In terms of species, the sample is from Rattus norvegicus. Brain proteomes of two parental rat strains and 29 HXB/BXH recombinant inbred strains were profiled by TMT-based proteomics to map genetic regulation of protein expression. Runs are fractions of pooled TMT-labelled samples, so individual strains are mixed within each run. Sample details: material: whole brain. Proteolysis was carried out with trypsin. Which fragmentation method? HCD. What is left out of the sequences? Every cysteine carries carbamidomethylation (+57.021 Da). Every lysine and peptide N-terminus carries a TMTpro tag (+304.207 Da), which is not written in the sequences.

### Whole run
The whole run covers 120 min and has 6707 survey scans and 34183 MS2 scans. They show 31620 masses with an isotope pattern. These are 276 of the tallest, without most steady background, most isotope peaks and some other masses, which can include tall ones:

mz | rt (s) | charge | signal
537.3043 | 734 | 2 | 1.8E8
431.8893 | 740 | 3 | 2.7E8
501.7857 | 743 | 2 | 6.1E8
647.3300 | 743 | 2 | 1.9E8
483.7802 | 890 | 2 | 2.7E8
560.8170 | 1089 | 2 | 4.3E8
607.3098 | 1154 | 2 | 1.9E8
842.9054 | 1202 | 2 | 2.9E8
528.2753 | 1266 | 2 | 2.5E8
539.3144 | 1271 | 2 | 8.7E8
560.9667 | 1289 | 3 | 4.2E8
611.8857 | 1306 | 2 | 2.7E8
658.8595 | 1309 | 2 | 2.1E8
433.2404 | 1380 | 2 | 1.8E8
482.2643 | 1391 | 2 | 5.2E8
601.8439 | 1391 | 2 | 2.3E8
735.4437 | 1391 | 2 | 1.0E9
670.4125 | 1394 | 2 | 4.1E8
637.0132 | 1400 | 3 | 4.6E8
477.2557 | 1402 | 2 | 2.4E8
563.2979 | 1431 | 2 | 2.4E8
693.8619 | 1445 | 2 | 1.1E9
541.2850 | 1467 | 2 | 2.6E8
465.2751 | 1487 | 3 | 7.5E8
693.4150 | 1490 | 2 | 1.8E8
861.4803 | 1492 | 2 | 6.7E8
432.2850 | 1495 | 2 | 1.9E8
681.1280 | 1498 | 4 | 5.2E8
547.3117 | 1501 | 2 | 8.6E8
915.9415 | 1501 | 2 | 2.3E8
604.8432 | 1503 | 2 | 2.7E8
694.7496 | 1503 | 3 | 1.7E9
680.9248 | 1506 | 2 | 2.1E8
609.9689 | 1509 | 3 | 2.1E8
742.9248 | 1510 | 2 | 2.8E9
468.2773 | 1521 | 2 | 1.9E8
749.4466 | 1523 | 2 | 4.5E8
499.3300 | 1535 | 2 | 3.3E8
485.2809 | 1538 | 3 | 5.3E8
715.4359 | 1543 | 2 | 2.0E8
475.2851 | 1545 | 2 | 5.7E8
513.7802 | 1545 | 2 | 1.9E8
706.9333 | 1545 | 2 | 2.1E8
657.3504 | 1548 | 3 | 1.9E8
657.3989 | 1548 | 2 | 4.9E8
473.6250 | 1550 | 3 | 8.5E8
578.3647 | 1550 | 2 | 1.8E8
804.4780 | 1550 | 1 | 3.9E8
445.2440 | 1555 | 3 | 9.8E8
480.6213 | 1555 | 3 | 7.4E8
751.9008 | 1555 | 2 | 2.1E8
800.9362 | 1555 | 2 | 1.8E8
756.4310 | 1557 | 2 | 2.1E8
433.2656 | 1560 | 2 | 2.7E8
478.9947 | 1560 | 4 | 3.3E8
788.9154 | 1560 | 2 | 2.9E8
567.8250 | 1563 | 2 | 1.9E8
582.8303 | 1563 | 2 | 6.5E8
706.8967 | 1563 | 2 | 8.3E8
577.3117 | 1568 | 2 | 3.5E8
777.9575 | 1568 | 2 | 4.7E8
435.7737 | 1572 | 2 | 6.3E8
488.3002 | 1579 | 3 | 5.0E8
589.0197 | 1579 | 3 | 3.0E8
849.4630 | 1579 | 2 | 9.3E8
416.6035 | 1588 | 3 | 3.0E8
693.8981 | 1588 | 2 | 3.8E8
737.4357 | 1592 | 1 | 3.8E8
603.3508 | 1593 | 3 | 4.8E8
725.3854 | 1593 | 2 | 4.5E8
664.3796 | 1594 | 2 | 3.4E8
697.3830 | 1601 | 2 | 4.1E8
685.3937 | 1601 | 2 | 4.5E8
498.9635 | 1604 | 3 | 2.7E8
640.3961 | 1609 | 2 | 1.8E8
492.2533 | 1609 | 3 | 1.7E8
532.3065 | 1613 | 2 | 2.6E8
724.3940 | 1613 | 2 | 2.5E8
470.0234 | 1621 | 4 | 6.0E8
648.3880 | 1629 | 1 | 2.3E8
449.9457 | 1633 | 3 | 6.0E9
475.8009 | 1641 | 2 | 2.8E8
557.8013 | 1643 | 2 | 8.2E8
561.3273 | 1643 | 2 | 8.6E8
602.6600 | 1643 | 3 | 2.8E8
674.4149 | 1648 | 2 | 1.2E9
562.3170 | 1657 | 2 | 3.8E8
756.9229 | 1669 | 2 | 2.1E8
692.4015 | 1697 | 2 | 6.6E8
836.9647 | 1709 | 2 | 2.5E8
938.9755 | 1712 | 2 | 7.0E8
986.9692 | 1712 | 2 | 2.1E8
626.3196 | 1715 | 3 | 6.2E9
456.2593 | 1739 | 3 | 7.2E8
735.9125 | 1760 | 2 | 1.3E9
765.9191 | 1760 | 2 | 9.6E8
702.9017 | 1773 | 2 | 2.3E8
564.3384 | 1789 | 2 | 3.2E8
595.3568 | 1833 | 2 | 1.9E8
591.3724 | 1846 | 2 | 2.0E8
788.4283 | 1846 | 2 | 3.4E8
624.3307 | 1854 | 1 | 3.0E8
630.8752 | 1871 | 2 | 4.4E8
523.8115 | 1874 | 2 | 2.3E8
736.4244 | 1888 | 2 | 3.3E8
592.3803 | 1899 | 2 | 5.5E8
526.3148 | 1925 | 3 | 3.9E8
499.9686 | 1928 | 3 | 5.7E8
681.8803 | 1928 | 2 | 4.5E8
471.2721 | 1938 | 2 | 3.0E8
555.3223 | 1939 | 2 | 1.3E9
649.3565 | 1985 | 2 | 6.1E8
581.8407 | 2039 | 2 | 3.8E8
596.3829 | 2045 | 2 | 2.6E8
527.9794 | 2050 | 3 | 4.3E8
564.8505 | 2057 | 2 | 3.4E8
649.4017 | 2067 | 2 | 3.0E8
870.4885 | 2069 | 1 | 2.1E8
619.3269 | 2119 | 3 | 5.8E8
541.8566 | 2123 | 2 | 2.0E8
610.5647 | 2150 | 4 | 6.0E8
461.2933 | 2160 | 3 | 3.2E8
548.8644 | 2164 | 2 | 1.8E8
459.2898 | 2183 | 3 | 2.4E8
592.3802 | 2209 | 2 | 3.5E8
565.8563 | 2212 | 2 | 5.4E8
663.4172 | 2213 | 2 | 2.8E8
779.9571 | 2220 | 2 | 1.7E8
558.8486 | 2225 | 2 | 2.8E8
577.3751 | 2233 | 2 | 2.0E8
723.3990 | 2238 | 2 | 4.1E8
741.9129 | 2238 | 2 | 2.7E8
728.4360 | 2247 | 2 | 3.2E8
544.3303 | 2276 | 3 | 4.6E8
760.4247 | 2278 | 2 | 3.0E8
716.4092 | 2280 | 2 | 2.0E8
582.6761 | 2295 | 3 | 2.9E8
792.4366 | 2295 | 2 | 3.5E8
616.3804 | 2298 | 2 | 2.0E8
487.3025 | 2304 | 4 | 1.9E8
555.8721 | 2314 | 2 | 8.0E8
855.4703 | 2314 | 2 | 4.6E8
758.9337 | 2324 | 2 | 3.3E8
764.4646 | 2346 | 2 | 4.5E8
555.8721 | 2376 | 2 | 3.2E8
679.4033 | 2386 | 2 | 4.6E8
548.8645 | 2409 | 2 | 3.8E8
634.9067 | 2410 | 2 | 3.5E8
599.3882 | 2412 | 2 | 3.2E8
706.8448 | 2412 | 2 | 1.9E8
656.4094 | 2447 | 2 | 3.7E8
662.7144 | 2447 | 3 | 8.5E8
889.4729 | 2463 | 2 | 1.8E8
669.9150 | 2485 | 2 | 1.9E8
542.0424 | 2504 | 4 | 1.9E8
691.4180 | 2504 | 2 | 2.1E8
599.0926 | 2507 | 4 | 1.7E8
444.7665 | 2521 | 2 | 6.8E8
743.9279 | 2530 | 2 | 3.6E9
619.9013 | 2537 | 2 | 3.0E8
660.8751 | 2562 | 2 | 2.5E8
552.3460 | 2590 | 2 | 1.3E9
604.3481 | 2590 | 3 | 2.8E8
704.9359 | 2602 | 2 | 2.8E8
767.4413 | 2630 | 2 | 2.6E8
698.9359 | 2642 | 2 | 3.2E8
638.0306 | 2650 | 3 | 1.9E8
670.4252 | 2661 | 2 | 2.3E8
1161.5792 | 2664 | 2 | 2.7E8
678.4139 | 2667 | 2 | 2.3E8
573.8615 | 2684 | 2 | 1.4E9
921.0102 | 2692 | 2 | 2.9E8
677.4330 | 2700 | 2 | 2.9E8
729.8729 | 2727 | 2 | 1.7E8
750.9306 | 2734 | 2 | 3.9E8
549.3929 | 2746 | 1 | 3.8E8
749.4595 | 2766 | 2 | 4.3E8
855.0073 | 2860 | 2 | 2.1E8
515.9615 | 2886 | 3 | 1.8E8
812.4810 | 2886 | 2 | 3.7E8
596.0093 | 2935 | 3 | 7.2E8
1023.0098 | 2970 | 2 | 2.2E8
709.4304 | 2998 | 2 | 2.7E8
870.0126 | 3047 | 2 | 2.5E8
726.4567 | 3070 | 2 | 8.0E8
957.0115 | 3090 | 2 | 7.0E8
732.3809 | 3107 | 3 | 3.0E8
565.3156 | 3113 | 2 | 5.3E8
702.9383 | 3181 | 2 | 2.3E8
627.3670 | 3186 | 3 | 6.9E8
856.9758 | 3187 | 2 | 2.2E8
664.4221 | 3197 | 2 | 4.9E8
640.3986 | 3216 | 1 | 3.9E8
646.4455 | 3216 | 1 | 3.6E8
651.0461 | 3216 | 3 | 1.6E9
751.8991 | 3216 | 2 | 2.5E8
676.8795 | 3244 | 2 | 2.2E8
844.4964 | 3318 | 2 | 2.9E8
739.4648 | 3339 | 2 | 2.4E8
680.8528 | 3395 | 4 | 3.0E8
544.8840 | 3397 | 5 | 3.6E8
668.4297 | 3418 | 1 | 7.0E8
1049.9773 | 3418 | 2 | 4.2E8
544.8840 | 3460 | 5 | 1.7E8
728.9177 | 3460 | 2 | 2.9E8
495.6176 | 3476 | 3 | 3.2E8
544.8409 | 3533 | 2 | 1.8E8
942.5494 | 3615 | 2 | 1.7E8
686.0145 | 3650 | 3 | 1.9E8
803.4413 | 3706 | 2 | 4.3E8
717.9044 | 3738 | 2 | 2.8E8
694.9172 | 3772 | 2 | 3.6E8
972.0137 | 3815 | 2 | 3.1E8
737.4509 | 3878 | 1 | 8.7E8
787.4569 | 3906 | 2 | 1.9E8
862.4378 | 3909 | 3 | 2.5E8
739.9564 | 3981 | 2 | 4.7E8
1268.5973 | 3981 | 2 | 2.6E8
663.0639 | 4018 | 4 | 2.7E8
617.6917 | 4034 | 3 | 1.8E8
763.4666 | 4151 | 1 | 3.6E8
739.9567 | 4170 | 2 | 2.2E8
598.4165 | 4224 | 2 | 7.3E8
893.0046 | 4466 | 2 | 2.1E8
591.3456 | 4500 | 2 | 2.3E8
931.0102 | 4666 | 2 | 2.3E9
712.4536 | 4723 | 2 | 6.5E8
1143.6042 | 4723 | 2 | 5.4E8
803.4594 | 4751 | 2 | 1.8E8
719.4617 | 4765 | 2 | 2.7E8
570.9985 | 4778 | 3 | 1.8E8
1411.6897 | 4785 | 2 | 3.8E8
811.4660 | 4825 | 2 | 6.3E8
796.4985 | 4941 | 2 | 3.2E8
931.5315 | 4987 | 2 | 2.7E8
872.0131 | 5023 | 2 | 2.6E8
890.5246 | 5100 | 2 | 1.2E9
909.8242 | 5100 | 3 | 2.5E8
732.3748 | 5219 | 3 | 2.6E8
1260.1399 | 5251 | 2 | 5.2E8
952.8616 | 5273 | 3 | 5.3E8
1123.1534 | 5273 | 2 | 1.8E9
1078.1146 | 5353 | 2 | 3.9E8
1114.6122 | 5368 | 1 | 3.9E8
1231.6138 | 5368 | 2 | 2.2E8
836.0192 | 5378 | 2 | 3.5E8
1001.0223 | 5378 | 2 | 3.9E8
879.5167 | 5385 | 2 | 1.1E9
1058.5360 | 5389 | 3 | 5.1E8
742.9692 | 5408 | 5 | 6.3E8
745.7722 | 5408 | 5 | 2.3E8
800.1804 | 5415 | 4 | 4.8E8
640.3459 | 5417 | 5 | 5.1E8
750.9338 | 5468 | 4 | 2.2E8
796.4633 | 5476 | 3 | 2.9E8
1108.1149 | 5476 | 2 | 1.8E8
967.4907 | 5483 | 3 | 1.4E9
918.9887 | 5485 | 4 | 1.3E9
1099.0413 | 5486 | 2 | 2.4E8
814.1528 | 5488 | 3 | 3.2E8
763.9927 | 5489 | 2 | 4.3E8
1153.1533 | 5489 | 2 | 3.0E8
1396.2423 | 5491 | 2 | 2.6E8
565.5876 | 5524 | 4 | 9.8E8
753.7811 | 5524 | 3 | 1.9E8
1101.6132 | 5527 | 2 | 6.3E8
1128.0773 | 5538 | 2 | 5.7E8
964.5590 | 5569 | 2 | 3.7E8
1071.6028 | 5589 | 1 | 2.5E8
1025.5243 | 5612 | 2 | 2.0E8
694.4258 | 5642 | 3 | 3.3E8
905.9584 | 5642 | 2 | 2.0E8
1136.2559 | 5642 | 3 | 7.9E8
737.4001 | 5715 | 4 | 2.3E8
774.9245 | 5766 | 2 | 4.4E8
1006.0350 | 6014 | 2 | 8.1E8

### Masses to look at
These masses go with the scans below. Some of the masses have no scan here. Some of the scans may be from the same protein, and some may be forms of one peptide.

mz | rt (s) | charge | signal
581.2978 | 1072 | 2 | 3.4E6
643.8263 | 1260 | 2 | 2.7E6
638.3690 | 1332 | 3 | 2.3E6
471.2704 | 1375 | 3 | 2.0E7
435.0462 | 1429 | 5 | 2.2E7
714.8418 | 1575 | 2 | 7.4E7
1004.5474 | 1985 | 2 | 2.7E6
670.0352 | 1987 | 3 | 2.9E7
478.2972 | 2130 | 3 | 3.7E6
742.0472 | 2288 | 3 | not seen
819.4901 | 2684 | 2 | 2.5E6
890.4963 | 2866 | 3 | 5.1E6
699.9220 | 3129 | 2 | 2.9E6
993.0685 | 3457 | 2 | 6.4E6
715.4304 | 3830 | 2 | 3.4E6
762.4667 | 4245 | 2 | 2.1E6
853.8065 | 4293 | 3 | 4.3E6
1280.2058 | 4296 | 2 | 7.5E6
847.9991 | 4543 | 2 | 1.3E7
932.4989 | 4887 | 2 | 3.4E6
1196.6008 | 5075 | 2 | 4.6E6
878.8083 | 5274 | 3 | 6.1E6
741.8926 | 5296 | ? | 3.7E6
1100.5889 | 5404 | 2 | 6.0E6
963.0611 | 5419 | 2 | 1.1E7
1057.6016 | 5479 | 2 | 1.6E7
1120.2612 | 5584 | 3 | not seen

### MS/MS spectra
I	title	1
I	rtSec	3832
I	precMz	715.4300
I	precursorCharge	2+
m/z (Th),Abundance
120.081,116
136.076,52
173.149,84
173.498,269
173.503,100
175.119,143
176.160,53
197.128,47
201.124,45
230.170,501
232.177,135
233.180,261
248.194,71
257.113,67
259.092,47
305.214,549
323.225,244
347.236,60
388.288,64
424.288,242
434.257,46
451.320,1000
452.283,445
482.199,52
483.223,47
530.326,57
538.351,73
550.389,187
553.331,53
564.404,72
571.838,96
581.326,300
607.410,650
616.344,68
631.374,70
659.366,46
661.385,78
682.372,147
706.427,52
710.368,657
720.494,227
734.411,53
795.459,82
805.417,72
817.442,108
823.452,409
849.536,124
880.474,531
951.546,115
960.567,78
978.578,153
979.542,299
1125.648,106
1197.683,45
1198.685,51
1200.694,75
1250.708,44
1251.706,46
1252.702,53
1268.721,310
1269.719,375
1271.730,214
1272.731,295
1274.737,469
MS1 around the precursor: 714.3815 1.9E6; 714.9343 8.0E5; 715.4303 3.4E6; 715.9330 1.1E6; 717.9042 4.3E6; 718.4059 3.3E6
Leading candidate: FEELGVK
How sure: 99%
Alternatives: none
What each peak is: 120.081 Imm-F, 259.092 int EE, 305.214 whole tag, 424.288 a1, 451.320 y1, 452.283 b1, 550.389 y2, 553.331 a2, 581.326 b2, 607.410 y3, 682.372 a3, 706.427 prec-18^2, 710.368 b3, 720.494 y4, 795.459 a4, 823.452 b4, 849.536 y5, 880.474 b5, 951.546 a6, 960.567 y6-18, 978.578 y6, 979.542 b6

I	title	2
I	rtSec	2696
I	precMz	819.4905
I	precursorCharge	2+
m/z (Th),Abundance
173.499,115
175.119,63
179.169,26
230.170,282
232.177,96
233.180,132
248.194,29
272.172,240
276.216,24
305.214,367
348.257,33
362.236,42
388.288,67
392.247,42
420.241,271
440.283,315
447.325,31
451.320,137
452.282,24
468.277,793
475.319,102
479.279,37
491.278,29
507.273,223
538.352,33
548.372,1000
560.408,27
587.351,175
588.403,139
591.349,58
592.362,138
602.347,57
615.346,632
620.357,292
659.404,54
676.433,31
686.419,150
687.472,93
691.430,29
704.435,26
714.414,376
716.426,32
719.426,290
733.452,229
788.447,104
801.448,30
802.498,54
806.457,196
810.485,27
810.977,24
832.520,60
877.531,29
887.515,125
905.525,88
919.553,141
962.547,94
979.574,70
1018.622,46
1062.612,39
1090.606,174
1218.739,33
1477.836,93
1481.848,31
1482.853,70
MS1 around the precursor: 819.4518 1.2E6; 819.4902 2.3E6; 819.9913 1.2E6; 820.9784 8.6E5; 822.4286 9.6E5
Leading candidate: DSIVSVGQPK
How sure: 99%
Alternatives: none
What each peak is: 305.214 whole tag, 392.247 a1, 420.241 b1, 451.320 y1, 479.279 a2, 507.273 b2, 548.372 y2, 592.362 a3, 602.347 b3-18, 620.357 b3, 659.404 y3-17, 676.433 y3, 691.430 a4, 716.426 y4-17, 719.426 b4, 733.452 y4, 788.447 b5-18, 806.457 b5, 810.485 prec-18^2, 810.977 prec-17^2, 832.520 y5, 877.531 a6, 887.515 b6-18, 905.525 b6, 919.553 y6, 962.547 b7, 1018.622 y7, 1062.612 a8, 1090.606 b8, 1218.739 y9

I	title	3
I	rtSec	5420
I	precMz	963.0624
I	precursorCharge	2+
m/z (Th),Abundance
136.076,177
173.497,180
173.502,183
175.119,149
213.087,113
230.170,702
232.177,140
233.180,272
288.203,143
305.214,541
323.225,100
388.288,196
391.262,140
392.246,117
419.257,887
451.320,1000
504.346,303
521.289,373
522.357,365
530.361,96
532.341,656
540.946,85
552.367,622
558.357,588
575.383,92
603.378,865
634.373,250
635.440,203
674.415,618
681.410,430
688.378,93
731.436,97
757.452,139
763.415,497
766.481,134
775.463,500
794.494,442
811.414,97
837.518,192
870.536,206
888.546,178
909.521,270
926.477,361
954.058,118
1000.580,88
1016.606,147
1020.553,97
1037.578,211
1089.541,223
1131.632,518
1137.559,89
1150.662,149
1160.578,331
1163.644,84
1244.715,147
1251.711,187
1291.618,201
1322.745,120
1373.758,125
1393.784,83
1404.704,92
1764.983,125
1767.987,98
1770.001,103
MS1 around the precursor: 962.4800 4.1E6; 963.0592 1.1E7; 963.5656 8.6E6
Leading candidate: NLAATLQDIETK
How sure: 99%
Alternatives: none
What each peak is: 305.214 whole tag, 391.262 a1, 419.257 b1, 451.320 y1, 504.346 a2, 532.341 b2, 552.367 y2, 575.383 a3, 603.378 b3, 674.415 b4, 681.410 y3, 757.452 b5-18, 775.463 b5, 794.494 y4, 870.536 b6-18, 888.546 b6, 909.521 y5, 954.058 prec-18^2, 1016.606 b7, 1020.553 y6-17, 1037.578 y6, 1131.632 b8, 1150.662 y7, 1244.715 b9, 1251.711 y8, 1322.745 y9, 1373.758 b10, 1393.784 y10
Likely also present: SEIEYYAMLAK/2 at m/z 963.53, with 521.289 b2, 522.357 y2, 634.373 b3, 635.440 y3, 763.415 b4, 766.481 y4, 837.518 y5, 926.477 b5, 1000.580 y6, 1089.541 b6, 1160.578 b7, 1163.644 y7, 1291.618 b8, 1404.704 b9

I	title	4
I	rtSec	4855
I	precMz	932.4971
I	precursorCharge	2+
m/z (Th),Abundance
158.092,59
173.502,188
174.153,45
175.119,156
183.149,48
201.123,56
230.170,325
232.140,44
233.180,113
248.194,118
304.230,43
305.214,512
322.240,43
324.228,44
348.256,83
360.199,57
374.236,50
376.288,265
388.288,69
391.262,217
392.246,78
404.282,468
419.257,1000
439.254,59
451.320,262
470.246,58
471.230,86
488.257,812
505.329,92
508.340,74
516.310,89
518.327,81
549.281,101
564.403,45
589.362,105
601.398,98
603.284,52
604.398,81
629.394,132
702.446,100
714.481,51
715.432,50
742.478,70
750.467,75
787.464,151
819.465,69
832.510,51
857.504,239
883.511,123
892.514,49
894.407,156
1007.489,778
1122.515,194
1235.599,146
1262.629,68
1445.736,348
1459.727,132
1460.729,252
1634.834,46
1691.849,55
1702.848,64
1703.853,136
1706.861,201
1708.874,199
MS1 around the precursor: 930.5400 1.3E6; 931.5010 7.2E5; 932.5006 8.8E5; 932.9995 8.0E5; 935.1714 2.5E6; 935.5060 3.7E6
Leading candidate: NPLLDLGAYDQQGR
How sure: 99%
Alternatives: none
What each peak is: 158.092 y1-17, 175.119 y1, 232.140 y2, 305.214 whole tag, 324.228 int PLL, 360.199 y3, 391.262 a1, 419.257 b1, 439.254 int PLLD, 470.246 y4-18, 471.230 y4-17, 488.257 y4, 516.310 b2, 601.398 a3, 603.284 y5, 629.394 b3, 714.481 a4, 742.478 b4, 857.504 b5, 894.407 y8, 1007.489 y9, 1122.515 y10, 1235.599 y11, 1445.736 y13

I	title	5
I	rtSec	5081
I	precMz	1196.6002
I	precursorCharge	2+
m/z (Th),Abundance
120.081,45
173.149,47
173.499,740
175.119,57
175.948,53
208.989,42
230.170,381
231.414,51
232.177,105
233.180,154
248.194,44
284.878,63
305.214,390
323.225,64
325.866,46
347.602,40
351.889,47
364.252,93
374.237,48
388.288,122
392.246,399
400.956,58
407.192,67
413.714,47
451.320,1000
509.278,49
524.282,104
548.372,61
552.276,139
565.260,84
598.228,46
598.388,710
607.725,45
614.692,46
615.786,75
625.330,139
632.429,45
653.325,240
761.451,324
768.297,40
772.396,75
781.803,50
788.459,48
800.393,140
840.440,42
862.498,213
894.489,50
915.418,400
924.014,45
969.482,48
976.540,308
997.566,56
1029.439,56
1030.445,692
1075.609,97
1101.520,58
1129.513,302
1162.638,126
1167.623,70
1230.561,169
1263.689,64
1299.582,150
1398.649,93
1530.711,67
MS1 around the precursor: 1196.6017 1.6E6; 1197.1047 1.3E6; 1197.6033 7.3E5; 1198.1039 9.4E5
Leading candidate: SCTFDDVTSVNTYFK
How sure: 99%
Alternatives: none
What each peak is: 120.081 Imm-F, 305.214 whole tag, 364.252 a1, 392.246 b1, 451.320 y1, 524.282 a2, 552.276 b2, 598.388 y2, 625.330 a3, 653.325 b3, 761.451 y3, 772.396 a4, 800.393 b4, 862.498 y4, 915.418 b5, 976.540 y5, 1030.445 b6, 1075.609 y6, 1101.520 a7, 1129.513 b7, 1162.638 y7, 1230.561 b8, 1263.689 y8, 1299.582 b9-18, 1398.649 b10-18, 1530.711 b11

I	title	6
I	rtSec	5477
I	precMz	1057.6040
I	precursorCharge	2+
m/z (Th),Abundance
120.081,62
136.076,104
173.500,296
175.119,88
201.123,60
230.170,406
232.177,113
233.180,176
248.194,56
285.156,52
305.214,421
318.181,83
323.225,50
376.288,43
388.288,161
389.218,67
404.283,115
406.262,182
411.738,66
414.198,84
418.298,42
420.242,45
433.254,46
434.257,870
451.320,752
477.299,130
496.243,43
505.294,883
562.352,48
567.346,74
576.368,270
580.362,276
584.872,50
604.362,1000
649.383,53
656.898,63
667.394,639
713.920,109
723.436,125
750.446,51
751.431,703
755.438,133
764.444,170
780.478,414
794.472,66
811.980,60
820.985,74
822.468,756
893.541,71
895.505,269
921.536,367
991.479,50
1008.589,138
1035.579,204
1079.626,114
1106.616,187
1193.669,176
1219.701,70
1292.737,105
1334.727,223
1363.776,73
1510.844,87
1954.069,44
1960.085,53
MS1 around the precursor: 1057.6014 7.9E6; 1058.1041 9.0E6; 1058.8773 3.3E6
Leading candidate: EAVFAVNALDISEK
How sure: 99%
Alternatives: none
What each peak is: 120.081 Imm-F, 201.123 int IS, 285.156 int AVN, 305.214 whole tag, 318.181 int AVF, 389.218 int AVFA, 406.262 a1, 414.198 int NALD, 434.257 b1, 451.320 y1, 477.299 a2, 505.294 b2, 562.352 y2-18, 576.368 a3, 580.362 y2, 604.362 b3, 649.383 y3-18, 667.394 y3, 723.436 a4, 751.431 b4, 780.478 y4, 794.472 a5, 822.468 b5, 893.541 a6, 895.505 y5, 921.536 b6, 1008.589 y6, 1035.579 b7, 1079.626 y7, 1106.616 b8, 1193.669 y8, 1219.701 b9, 1292.737 y9, 1334.727 b10, 1363.776 y10, 1510.844 y11

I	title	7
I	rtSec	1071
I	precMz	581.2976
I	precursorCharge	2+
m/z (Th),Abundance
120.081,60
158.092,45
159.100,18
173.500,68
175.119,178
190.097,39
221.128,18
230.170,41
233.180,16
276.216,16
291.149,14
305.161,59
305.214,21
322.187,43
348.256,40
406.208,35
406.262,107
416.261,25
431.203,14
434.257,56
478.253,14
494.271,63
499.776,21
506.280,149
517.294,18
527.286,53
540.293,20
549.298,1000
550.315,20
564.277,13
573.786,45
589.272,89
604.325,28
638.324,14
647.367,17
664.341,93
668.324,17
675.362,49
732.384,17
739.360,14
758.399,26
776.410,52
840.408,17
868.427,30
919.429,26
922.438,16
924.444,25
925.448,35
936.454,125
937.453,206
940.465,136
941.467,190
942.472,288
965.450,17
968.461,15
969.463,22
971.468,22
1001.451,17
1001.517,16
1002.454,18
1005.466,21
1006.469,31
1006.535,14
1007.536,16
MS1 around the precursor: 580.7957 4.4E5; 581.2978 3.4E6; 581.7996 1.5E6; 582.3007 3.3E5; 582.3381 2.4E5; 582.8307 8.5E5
Leading candidate: EM(ox)SATFR
How sure: 98%
Alternatives: none
What each peak is: 120.081 Imm-F, 158.092 y1-17, 175.119 y1, 305.161 y2-17, 305.214 whole tag, 322.187 y2, 406.208 y3-17, 406.262 a1, 434.257 b1, 494.271 y4, 517.294 b2-64, 549.298 prec-64^2, 564.277 y5-17, 604.325 b3-64, 664.341 y6-64, 668.324 b3, 675.362 b4-64, 739.360 b4, 776.410 b5-64, 840.408 b5, 969.463 b6-18

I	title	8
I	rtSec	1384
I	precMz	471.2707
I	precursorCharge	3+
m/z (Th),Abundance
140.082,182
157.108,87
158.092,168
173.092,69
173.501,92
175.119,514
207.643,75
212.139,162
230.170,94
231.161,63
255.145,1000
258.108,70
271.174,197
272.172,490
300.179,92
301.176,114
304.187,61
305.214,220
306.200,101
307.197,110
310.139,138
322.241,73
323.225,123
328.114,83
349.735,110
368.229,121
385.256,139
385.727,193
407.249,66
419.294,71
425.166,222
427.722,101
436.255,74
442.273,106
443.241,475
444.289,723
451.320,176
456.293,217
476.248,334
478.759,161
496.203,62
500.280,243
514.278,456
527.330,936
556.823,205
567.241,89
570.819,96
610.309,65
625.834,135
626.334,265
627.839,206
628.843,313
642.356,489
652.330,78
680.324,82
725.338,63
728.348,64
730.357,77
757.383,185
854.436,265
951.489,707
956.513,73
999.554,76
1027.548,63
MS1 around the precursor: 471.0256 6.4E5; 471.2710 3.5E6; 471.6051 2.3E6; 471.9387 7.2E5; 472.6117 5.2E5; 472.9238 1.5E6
Leading candidate: RPPDDAALPR
How sure: 99%
Alternatives: none
What each peak is: 157.108 y1-18, 158.092 y1-17, 175.119 y1, 231.161 b1^2, 255.145 y2-17, 258.108 int DAA, 271.174 b2-17^2, 272.172 y2, 305.214 whole tag, 310.139 int PPD, 328.114 int PDD, 368.229 y3-17, 385.256 y3, 385.727 b4^2, 425.166 int PPDD, 427.722 y8^2, 443.241 b5^2, 456.293 y4, 476.248 y9^2, 478.759 b6^2, 496.203 int PPDDA, 514.278 b7^2, 527.330 y5, 567.241 int PPDDAA, 570.819 b8^2, 642.356 y6, 757.383 y7, 854.436 y8, 951.489 y9, 956.513 b6, 999.554 a7, 1027.548 b7

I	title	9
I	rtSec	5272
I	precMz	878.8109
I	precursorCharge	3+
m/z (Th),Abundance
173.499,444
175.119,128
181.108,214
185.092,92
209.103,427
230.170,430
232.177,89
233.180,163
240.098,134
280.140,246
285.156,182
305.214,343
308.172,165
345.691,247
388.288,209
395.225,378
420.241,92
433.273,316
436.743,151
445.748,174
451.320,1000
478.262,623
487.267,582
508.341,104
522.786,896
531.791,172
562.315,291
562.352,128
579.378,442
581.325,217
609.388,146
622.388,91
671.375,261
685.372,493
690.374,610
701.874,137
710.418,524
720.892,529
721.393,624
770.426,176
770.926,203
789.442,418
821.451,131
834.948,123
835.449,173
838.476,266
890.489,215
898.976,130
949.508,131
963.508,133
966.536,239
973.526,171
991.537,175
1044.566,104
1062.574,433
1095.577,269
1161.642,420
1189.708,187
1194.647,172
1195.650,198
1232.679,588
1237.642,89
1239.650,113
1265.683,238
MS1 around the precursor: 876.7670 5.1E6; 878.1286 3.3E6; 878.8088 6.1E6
Leading candidate: QEQVTTAVAHAVEQQMQK
How sure: 99%
Alternatives: none
What each peak is: 181.108 int AH-28, 209.103 int AH, 280.140 int AHA, 305.214 whole tag, 308.172 int VAH, 433.273 b1, 451.320 y1, 562.315 b2, 562.352 y2-17, 579.378 y2, 685.372 b10^2, 690.374 b3, 701.874 y9^2, 710.418 y3, 720.892 b11^2, 721.393 b11^2 isotope, 770.426 b12^2, 770.926 b12^2 isotope, 789.442 b4, 821.451 y4-17, 834.948 b13^2, 835.449 b13^2 isotope, 838.476 y4, 890.489 b5, 898.976 b14^2, 949.508 y5-17, 966.536 y5, 973.526 b6-18, 991.537 b6, 1044.566 b7-18, 1062.574 b7, 1095.577 y6, 1161.642 b8, 1194.647 y7, 1195.650 y7 isotope, 1232.679 b9, 1265.683 y8

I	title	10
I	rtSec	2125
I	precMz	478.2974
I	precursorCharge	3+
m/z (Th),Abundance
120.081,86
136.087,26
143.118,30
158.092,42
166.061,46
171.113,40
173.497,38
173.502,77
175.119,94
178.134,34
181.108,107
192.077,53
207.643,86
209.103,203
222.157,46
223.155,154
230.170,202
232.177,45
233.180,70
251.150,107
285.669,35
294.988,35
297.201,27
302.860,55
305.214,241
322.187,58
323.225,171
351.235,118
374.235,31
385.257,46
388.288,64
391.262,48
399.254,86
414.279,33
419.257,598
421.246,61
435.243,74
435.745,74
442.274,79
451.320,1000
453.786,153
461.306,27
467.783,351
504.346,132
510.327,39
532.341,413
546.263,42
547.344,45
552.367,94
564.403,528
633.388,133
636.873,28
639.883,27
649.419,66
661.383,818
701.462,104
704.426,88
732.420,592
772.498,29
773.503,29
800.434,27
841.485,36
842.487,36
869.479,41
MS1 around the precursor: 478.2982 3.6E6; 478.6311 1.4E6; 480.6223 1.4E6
Leading candidate: NLEAHLK
How sure: 98%
Alternatives: none
What each peak is: 181.108 int AH-28, 209.103 int AH, 223.155 int HL-28, 251.150 int HL, 305.214 whole tag, 322.187 int AHL, 351.235 y3^2, 391.262 a1, 419.257 b1, 435.243 b5^2, 435.745 b5^2 isotope, 442.274 y5-18^2, 451.320 y1, 504.346 a2, 532.341 b2, 564.403 y2, 633.388 a3, 661.383 b3, 701.462 y3, 704.426 a4, 732.420 b4, 772.498 y4, 773.503 y4 isotope, 841.485 a5, 842.487 a5 isotope, 869.479 b5

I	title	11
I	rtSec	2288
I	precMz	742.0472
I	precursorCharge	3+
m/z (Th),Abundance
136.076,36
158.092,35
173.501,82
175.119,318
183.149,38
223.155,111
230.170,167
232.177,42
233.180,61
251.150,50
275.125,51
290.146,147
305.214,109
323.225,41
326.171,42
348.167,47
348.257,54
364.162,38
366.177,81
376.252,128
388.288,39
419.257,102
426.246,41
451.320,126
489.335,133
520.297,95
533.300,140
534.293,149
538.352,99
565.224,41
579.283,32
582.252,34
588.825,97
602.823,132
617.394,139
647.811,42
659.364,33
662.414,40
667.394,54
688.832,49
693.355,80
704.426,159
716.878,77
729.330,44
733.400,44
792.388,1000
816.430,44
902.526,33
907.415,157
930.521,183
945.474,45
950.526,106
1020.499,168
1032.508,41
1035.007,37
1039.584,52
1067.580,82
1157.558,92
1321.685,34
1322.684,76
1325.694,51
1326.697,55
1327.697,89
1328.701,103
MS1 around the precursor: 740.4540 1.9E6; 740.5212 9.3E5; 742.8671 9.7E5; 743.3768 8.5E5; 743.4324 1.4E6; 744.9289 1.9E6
Leading candidate: ALQSPEHHIDPIYEDR
How sure: 99%
Alternatives: none
What each peak is: 136.076 Imm-Y, 158.092 y1-17, 175.119 y1, 223.155 int HI-28, 251.150 int HI, 275.125 int HH, 290.146 y2, 305.214 whole tag, 326.171 int IDP, 348.257 a1, 364.162 int PEH, 366.177 int HID, 376.252 b1, 489.335 b2, 534.293 b7^2, 565.224 y4-17, 579.283 y9^2, 582.252 y4, 602.823 b8^2, 617.394 b3, 647.811 y10^2, 659.364 b9^2, 704.426 b4, 716.878 b10^2, 729.330 int PEHHID, 792.388 y6, 902.526 a6, 907.415 y7, 930.521 b6, 1020.499 y8, 1039.584 a7, 1067.580 b7, 1157.558 y9

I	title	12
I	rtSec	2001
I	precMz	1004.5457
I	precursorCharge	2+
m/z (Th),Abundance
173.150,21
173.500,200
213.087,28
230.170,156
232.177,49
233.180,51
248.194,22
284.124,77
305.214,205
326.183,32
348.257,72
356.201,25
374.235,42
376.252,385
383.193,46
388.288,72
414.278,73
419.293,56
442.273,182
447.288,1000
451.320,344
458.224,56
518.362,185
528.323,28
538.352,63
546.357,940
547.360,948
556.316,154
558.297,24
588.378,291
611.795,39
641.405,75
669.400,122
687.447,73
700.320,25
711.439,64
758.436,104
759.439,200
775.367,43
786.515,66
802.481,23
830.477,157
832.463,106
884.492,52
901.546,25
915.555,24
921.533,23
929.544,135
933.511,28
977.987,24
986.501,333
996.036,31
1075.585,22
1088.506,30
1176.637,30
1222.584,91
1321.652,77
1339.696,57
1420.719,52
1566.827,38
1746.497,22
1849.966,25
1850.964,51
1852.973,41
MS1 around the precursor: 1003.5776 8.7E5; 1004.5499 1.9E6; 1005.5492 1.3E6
Leading candidate: HNLYTCEVVHK
How sure: 99%
Alternatives: none
What each peak is: 305.214 whole tag, 414.278 a1, 442.273 b1, 451.320 y1, 528.323 a2, 556.316 b2, 588.378 y2, 611.795 b7^2, 641.405 a3, 669.400 b3, 687.447 y3, 786.515 y4, 832.463 b4, 915.555 y5, 933.511 b5, 996.036 prec-17^2, 1075.585 y6, 1176.637 y7, 1222.584 b7, 1321.652 b8, 1339.696 y8, 1420.719 b9, 1566.827 y10

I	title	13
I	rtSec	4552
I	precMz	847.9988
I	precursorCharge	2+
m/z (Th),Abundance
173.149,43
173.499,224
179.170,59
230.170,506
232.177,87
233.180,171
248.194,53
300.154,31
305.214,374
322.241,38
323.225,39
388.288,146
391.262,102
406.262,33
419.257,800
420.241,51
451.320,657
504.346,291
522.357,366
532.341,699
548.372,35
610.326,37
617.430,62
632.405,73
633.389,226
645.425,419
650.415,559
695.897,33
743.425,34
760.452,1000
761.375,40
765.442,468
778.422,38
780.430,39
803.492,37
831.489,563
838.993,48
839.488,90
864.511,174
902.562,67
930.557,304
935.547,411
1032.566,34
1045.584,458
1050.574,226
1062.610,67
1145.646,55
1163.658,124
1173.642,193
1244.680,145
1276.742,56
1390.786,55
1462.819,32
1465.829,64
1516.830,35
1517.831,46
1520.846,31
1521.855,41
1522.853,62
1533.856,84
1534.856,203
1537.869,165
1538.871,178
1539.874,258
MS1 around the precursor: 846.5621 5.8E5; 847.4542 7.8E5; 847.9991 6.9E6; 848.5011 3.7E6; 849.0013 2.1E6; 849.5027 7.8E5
Leading candidate: NLLDAVDQAK
How sure: 99%
Alternatives: none
What each peak is: 300.154 int LDA, 305.214 whole tag, 391.262 a1, 419.257 b1, 451.320 y1, 504.346 a2, 522.357 y2, 532.341 b2, 617.430 a3, 632.405 y3-18, 633.389 y3-17, 645.425 b3, 650.415 y3, 743.425 b4-17, 760.452 b4, 765.442 y4, 803.492 a5, 831.489 b5, 838.993 prec-18^2, 839.488 prec-17^2, 864.511 y5, 902.562 a6, 930.557 b6, 935.547 y6, 1032.566 y7-18, 1045.584 b7, 1050.574 y7, 1145.646 y8-18, 1163.658 y8, 1173.642 b8, 1244.680 b9, 1276.742 y9

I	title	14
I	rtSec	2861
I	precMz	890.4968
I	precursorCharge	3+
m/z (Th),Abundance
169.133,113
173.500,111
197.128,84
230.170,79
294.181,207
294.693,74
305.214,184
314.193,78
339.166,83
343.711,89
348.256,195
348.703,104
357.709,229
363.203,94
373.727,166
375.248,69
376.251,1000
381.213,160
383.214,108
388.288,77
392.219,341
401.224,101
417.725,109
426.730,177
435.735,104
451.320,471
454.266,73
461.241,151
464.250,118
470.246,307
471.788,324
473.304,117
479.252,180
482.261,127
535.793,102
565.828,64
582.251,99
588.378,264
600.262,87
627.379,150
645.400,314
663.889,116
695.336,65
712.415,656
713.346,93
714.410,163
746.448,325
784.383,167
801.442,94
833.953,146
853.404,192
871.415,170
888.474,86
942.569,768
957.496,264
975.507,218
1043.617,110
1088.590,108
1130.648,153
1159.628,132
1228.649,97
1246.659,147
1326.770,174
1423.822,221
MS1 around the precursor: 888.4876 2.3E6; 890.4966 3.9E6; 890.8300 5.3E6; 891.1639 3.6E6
Leading candidate: APPGSSSSIASPPVSTPVTGHK
How sure: 99%
Alternatives: none
What each peak is: 169.133 int PV-28, 197.128 int PV, 294.181 int PPV, 294.693 y2^2, 305.214 whole tag, 339.166 int PPGS, 348.256 a1, 373.727 y4^2, 376.251 b1, 381.213 int SPPV, 451.320 y1, 471.788 y6^2, 473.304 b2, 482.261 int PPVST, 565.828 y8^2, 588.378 y2, 627.379 b4, 645.400 y3, 663.889 y10^2, 712.415 y11^2, 714.410 b5, 746.448 y4, 801.442 b6, 888.474 b7, 942.569 y6, 957.496 b8-18, 975.507 b8, 1043.617 y7, 1088.590 b9, 1130.648 y8, 1159.628 b10, 1228.649 b11-18, 1246.659 b11, 1326.770 y10, 1423.822 y11

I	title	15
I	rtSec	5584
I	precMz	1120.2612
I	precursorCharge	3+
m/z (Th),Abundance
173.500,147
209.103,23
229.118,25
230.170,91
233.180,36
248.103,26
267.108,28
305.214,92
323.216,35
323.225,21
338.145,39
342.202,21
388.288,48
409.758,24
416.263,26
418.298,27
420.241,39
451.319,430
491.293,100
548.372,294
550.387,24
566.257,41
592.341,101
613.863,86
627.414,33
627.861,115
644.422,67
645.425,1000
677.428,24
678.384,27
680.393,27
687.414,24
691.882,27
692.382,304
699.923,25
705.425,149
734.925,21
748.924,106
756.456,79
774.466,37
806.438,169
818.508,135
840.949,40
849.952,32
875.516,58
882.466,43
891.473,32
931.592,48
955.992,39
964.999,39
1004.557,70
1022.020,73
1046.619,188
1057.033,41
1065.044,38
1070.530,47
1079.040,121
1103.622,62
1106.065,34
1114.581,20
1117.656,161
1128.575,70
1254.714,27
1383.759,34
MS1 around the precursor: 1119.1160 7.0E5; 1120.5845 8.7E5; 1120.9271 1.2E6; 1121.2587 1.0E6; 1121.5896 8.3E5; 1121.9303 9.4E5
Leading candidate: WTILLDAHEIDSTENNVVETEPPK
How sure: 99%
Alternatives: none
What each peak is: 209.103 int AH, 229.118 int LD, 267.108 int HE, 305.214 whole tag, 323.216 y3^2, 338.145 int AHE, 342.202 int LLD, 451.319 y1, 491.293 b1, 548.372 y2, 592.341 b2, 627.414 y3-18, 627.861 b8^2, 645.425 y3, 677.428 a3, 687.414 b3-18, 692.382 b9^2, 705.425 b3, 748.924 b10^2, 756.456 y4-18, 774.466 y4, 806.438 b11^2, 818.508 b4, 840.949 b12-18^2, 849.952 b12^2, 875.516 y5, 891.473 b13-18^2, 931.592 b5, 955.992 b14-18^2, 964.999 b14^2, 1004.557 y6, 1022.020 b15^2, 1046.619 b6, 1070.530 b16-17^2, 1079.040 b16^2, 1103.622 y7, 1114.581 prec-17^3, 1117.656 b7, 1128.575 b17^2, 1254.714 b8, 1383.759 b9

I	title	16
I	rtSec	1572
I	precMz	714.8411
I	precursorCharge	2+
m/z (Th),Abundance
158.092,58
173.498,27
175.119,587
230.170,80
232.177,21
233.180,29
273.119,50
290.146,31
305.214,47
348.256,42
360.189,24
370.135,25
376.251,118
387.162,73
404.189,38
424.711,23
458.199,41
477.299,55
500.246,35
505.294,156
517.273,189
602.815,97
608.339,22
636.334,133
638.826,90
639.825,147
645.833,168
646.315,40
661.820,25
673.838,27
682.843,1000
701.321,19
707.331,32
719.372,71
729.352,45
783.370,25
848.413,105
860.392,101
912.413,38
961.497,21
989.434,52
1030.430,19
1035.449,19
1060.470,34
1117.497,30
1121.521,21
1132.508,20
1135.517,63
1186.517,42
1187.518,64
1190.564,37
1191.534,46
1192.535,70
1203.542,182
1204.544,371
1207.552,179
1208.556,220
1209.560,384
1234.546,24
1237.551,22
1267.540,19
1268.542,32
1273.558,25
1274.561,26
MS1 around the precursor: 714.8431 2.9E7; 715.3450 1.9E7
Leading candidate: AEMM(ox)ELNDR
How sure: 98%
Alternatives: none
What each peak is: 158.092 y1-17, 175.119 y1, 273.119 y2-17, 290.146 y2, 305.214 whole tag, 348.256 a1, 376.251 b1, 387.162 y3-17, 404.189 y3, 477.299 a2, 500.246 y4-17, 505.294 b2, 517.273 y4, 608.339 a3, 636.334 b3, 646.315 y5, 682.843 prec-64^2, 719.372 b4-64, 729.352 y6-64, 783.370 b4, 848.413 b5-64, 860.392 y7-64, 912.413 b5, 961.497 b6-64, 989.434 y8-64, 1121.521 b7-18, 1190.564 b8-64, 1237.551 b8-17

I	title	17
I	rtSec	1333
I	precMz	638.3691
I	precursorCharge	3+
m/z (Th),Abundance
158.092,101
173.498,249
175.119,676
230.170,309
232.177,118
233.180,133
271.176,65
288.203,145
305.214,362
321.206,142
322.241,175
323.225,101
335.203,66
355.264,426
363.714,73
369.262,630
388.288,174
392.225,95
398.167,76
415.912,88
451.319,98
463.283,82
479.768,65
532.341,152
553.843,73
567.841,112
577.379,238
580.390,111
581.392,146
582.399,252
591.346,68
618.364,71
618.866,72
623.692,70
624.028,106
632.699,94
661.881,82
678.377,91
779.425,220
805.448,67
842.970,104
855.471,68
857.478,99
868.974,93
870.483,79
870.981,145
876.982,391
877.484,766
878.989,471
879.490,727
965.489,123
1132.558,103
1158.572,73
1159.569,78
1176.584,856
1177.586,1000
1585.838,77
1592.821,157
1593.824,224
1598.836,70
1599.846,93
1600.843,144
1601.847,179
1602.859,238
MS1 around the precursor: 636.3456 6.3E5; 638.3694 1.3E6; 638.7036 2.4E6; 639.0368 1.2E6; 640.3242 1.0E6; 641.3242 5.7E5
Leading candidate: KPNGETSTTTIR
How sure: 99%
Alternatives: none
What each peak is: 158.092 y1-17, 175.119 y1, 271.176 y2-17, 288.203 y2, 305.214 whole tag, 369.262 b1^2, 398.167 int PNGE, 567.841 b5^2, 591.346 y5, 618.364 b6^2, 618.866 b6^2 isotope, 632.699 prec-17^3, 661.881 b7^2, 678.377 y6, 779.425 y7, 965.489 y9, 1158.572 y11-18, 1159.569 y11-18 isotope, 1176.584 y11, 1177.586 y11 isotope

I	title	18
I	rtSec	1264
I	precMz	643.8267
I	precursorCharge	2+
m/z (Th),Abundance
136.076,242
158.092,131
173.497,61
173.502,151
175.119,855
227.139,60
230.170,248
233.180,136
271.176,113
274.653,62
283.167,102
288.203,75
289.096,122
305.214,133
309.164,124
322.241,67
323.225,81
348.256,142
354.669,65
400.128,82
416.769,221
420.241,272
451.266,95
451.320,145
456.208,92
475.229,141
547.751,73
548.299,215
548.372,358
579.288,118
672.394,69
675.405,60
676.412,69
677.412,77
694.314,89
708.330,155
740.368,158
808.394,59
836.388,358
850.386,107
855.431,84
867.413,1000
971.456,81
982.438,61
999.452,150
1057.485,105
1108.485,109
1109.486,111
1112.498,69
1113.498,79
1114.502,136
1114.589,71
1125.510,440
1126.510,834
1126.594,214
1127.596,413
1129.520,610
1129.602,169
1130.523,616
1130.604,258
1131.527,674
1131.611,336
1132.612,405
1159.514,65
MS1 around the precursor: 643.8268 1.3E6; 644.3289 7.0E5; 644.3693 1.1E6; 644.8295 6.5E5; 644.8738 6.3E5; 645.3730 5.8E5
Leading candidate: DQCQYIR
How sure: 99%
Alternatives: none
What each peak is: 136.076 Imm-Y, 158.092 y1-17, 175.119 y1, 271.176 y2-17, 288.203 y2, 305.214 whole tag, 420.241 b1, 451.266 y3, 548.299 b2, 708.330 b3, 808.394 a4, 836.388 b4, 850.386 y6-17, 867.413 y6, 971.456 a5, 999.452 b5

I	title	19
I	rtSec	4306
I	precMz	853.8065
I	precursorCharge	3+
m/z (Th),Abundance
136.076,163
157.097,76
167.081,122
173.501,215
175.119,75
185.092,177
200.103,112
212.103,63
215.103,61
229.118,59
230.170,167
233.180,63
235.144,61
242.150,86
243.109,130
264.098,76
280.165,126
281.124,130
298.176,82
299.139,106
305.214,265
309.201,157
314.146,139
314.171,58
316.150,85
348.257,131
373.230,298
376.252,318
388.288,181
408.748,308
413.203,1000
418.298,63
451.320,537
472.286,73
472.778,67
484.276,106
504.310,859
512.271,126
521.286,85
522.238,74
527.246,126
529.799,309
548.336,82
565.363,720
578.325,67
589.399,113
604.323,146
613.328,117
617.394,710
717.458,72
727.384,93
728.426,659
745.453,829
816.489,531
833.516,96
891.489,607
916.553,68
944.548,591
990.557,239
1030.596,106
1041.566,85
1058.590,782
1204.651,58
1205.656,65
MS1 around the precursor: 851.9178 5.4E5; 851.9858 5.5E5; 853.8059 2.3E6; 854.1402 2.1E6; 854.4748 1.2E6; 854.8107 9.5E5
Leading candidate: AQIQAQNPSIDVVYYNK
How sure: 99%
Alternatives: none
What each peak is: 136.076 Imm-Y, 157.097 int PS-28, 167.081 int PS-18, 185.092 int PS, 200.103 int QA, 212.103 int NP, 215.103 int DV, 229.118 int ID, 242.150 int QI, 243.109 int QN, 280.165 int PSI-18, 298.176 int PSI, 305.214 whole tag, 314.146 int AQN, 314.171 int DVV, 316.150 int SID, 348.257 a1, 376.252 b1, 413.203 int PSID, 451.320 y1, 504.310 b2, 512.271 int PSIDV, 548.336 y2-17, 565.363 y2, 589.399 a3, 617.394 b3, 717.458 a4, 728.426 y3, 745.453 b4, 816.489 b5, 891.489 y4, 916.553 a6, 944.548 b6, 990.557 y5, 1030.596 a7, 1041.566 b7-17, 1058.590 b7, 1204.651 y7, 1205.656 y7 isotope

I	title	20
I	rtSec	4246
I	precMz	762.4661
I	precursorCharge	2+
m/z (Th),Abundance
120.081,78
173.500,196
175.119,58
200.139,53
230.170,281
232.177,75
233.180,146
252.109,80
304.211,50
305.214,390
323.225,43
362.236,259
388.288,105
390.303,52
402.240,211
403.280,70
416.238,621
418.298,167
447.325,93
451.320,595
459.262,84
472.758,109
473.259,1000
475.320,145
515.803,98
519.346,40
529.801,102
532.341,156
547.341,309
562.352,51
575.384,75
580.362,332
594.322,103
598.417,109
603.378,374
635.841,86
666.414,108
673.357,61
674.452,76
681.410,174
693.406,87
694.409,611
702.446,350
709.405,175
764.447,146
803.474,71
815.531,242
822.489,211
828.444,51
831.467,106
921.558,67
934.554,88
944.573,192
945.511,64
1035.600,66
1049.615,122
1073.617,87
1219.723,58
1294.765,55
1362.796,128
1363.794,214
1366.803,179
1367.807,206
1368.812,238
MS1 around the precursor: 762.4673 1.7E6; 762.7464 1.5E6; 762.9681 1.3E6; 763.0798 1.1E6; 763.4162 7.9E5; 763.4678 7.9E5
Leading candidate: GLGAVLEEK
How sure: 99%
Alternatives: none
What each peak is: 305.214 whole tag, 362.236 b1, 447.325 a2, 451.320 y1, 475.320 b2, 532.341 b3, 562.352 y2-18, 575.384 a4, 580.362 y2, 603.378 b4, 674.452 a5, 702.446 b5, 709.405 y3, 815.531 b6, 822.489 y4, 921.558 y5, 944.573 b7, 1049.615 y7, 1073.617 b8
Likely also present: LEFHNIETGIM(ox)TEK/3 at m/z 762.75, with 547.341 b2, 681.410 y3, 694.409 b3, 828.444 y4, 831.467 b4, 945.511 b5

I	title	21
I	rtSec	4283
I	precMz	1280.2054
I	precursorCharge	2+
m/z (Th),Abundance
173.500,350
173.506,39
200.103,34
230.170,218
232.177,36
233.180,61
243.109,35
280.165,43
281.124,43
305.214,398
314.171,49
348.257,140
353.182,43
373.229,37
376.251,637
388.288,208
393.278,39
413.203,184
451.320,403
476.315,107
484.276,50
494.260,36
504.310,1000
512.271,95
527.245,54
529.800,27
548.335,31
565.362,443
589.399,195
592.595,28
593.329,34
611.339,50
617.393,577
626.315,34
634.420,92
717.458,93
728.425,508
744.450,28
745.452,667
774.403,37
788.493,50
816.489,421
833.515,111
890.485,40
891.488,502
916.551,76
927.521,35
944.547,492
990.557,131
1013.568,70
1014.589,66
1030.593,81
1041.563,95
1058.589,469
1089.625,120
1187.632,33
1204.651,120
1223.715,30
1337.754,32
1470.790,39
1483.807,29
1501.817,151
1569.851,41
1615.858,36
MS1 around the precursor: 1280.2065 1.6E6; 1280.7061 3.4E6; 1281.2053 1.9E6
The same neutral mass as scan 19, in a different charge state and at about the same time. Shared peaks include that scan's b6, b7, y1, y2, y3, y4, y5 and y7.
Leading candidate: AQIQAQNPSIDVVYYNK
How sure: 99%
Alternatives: none
What each peak is: 200.103 int QA, 243.109 int QN, 305.214 whole tag, 314.171 int DVV, 348.257 a1, 376.251 b1, 413.203 int PSID, 451.320 y1, 476.315 a2, 504.310 b2, 512.271 int PSIDV, 548.335 y2-17, 565.362 y2, 589.399 a3, 611.339 int PSIDVV, 617.393 b3, 717.458 a4, 728.425 y3, 745.452 b4, 788.493 a5, 816.489 b5, 891.488 y4, 916.551 a6, 927.521 b6-17, 944.547 b6, 990.557 y5, 1030.593 a7, 1041.563 b7-17, 1058.589 b7, 1089.625 y6, 1187.632 y7-17, 1204.651 y7, 1337.754 b10-18, 1470.790 b11, 1483.807 y10-18, 1501.817 y10, 1569.851 b12, 1615.858 y11

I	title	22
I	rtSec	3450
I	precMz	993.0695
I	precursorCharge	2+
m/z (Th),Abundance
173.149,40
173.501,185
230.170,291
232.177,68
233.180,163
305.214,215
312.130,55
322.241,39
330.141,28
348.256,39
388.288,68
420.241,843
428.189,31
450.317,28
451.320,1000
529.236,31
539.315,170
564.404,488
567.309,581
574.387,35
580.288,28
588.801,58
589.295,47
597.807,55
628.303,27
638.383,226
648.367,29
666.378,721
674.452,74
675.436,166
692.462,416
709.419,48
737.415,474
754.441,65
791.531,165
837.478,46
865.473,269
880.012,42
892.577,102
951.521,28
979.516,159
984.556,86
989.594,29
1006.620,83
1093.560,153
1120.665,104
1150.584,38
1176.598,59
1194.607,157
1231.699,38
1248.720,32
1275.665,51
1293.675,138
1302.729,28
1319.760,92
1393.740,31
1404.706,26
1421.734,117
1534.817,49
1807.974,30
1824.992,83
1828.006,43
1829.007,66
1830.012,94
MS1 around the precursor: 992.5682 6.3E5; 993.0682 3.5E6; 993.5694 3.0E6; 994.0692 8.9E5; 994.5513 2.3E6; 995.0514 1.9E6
Leading candidate: DFVAQNNTVQIK
How sure: 99%
Alternatives: none
What each peak is: 305.214 whole tag, 312.130 int NNT-18, 330.141 int NNT, 420.241 b1, 428.189 int AQNN, 451.320 y1, 539.315 a2, 564.404 y2, 567.309 b2, 638.383 a3, 648.367 b3-18, 666.378 b3, 674.452 y3-18, 675.436 y3-17, 692.462 y3, 709.419 a4, 737.415 b4, 791.531 y4, 837.478 a5, 865.473 b5, 892.577 y5, 951.521 a6, 979.516 b6, 984.556 prec-17^2, 989.594 y6-17, 1006.620 y6, 1093.560 b7, 1120.665 y7, 1176.598 b8-18, 1194.607 b8, 1231.699 y8-17, 1248.720 y8, 1275.665 b9-18, 1293.675 b9, 1302.729 y9-17, 1319.760 y9, 1393.740 a10, 1404.706 b10-17, 1421.734 b10, 1534.817 b11

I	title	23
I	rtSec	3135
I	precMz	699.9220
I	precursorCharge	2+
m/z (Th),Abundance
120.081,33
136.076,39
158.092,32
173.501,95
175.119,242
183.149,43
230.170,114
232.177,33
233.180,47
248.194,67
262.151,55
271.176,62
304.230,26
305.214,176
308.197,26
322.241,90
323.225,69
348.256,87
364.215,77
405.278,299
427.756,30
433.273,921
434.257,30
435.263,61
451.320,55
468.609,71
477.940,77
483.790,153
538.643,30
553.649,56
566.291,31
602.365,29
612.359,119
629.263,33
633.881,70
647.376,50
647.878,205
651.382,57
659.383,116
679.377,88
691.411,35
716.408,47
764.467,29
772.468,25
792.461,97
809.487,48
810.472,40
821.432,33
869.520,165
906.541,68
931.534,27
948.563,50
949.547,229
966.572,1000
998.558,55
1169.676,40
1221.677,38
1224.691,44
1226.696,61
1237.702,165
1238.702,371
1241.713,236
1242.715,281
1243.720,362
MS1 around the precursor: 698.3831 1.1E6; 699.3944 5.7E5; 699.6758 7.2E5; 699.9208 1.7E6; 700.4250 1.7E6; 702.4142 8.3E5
Leading candidate: QPPLGGSGLLR
How sure: 99%
Alternatives: none
What each peak is: 158.092 y1-17, 175.119 y1, 271.176 y2-17, 305.214 whole tag, 308.197 int PPL, 405.278 a1, 433.273 b1, 435.263 y9^2, 483.790 y10^2, 602.365 y6, 659.383 y7, 691.411 prec-17^2, 772.468 y8, 869.520 y9, 948.563 y10-18, 949.547 y10-17, 966.572 y10, 998.558 b8

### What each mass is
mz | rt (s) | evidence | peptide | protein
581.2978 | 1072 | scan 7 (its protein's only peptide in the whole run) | EM(ox)SATFR | Lpar1 (rests on one peptide)
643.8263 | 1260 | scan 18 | DQCQYIR | Ocrl
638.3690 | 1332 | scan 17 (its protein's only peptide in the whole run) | KPNGETSTTTIR | Slc8a3 (rests on one peptide)
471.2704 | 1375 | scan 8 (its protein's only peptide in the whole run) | RPPDDAALPR | Ildr2 (rests on one peptide)
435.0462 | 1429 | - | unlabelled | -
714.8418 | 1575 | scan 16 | AEMM(ox)ELNDR | Gfap
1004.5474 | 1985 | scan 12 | HNLYTCEVVHK | Ig kappa chain C region, A allele (P01836)
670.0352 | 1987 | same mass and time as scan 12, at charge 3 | HNLYTCEVVHK | Ig kappa chain C region, A allele (P01836)
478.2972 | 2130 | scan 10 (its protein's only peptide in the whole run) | NLEAHLK | Traf7 (rests on one peptide)
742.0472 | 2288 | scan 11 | ALQSPEHHIDPIYEDR | Ctnnd2
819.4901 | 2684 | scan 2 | DSIVSVGQPK | Sv2c
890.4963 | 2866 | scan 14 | APPGSSSSIASPPVSTPVTGHK | Lpp
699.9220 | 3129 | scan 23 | QPPLGGSGLLR | Lysmd1
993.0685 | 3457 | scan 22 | DFVAQNNTVQIK | Vac14
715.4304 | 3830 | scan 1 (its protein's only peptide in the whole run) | FEELGVK | Glo1 (rests on one peptide)
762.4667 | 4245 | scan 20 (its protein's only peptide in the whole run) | GLGAVLEEK | Trim46 (rests on one peptide)
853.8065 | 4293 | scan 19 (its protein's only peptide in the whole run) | AQIQAQNPSIDVVYYNK | Sfxn3 (rests on one peptide)
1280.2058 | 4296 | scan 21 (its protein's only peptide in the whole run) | AQIQAQNPSIDVVYYNK | Sfxn3 (rests on one peptide)
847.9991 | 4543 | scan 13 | NLLDAVDQAK | Ptk2b
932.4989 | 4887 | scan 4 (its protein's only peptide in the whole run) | NPLLDLGAYDQQGR | Nup210 (rests on one peptide)
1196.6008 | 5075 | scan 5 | SCTFDDVTSVNTYFK | Sv2c
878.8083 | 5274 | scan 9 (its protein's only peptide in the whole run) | QEQVTTAVAHAVEQQMQK | Cherp (rests on one peptide)
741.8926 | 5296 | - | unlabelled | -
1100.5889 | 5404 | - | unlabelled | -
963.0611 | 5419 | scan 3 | NLAATLQDIETK | Phldb1
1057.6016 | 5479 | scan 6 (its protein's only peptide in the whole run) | EAVFAVNALDISEK | Sema4d (rests on one peptide)
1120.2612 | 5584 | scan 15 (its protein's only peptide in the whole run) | WTILLDAHEIDSTENNVVETEPPK | Dgkq (rests on one peptide)

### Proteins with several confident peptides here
- Scans 2 and 5: 2 peptides of Synaptic vesicle glycoprotein 2C (Sv2c, Q9Z2I6). These scans cover residues 104-113 and 519-533 of its 727 residues.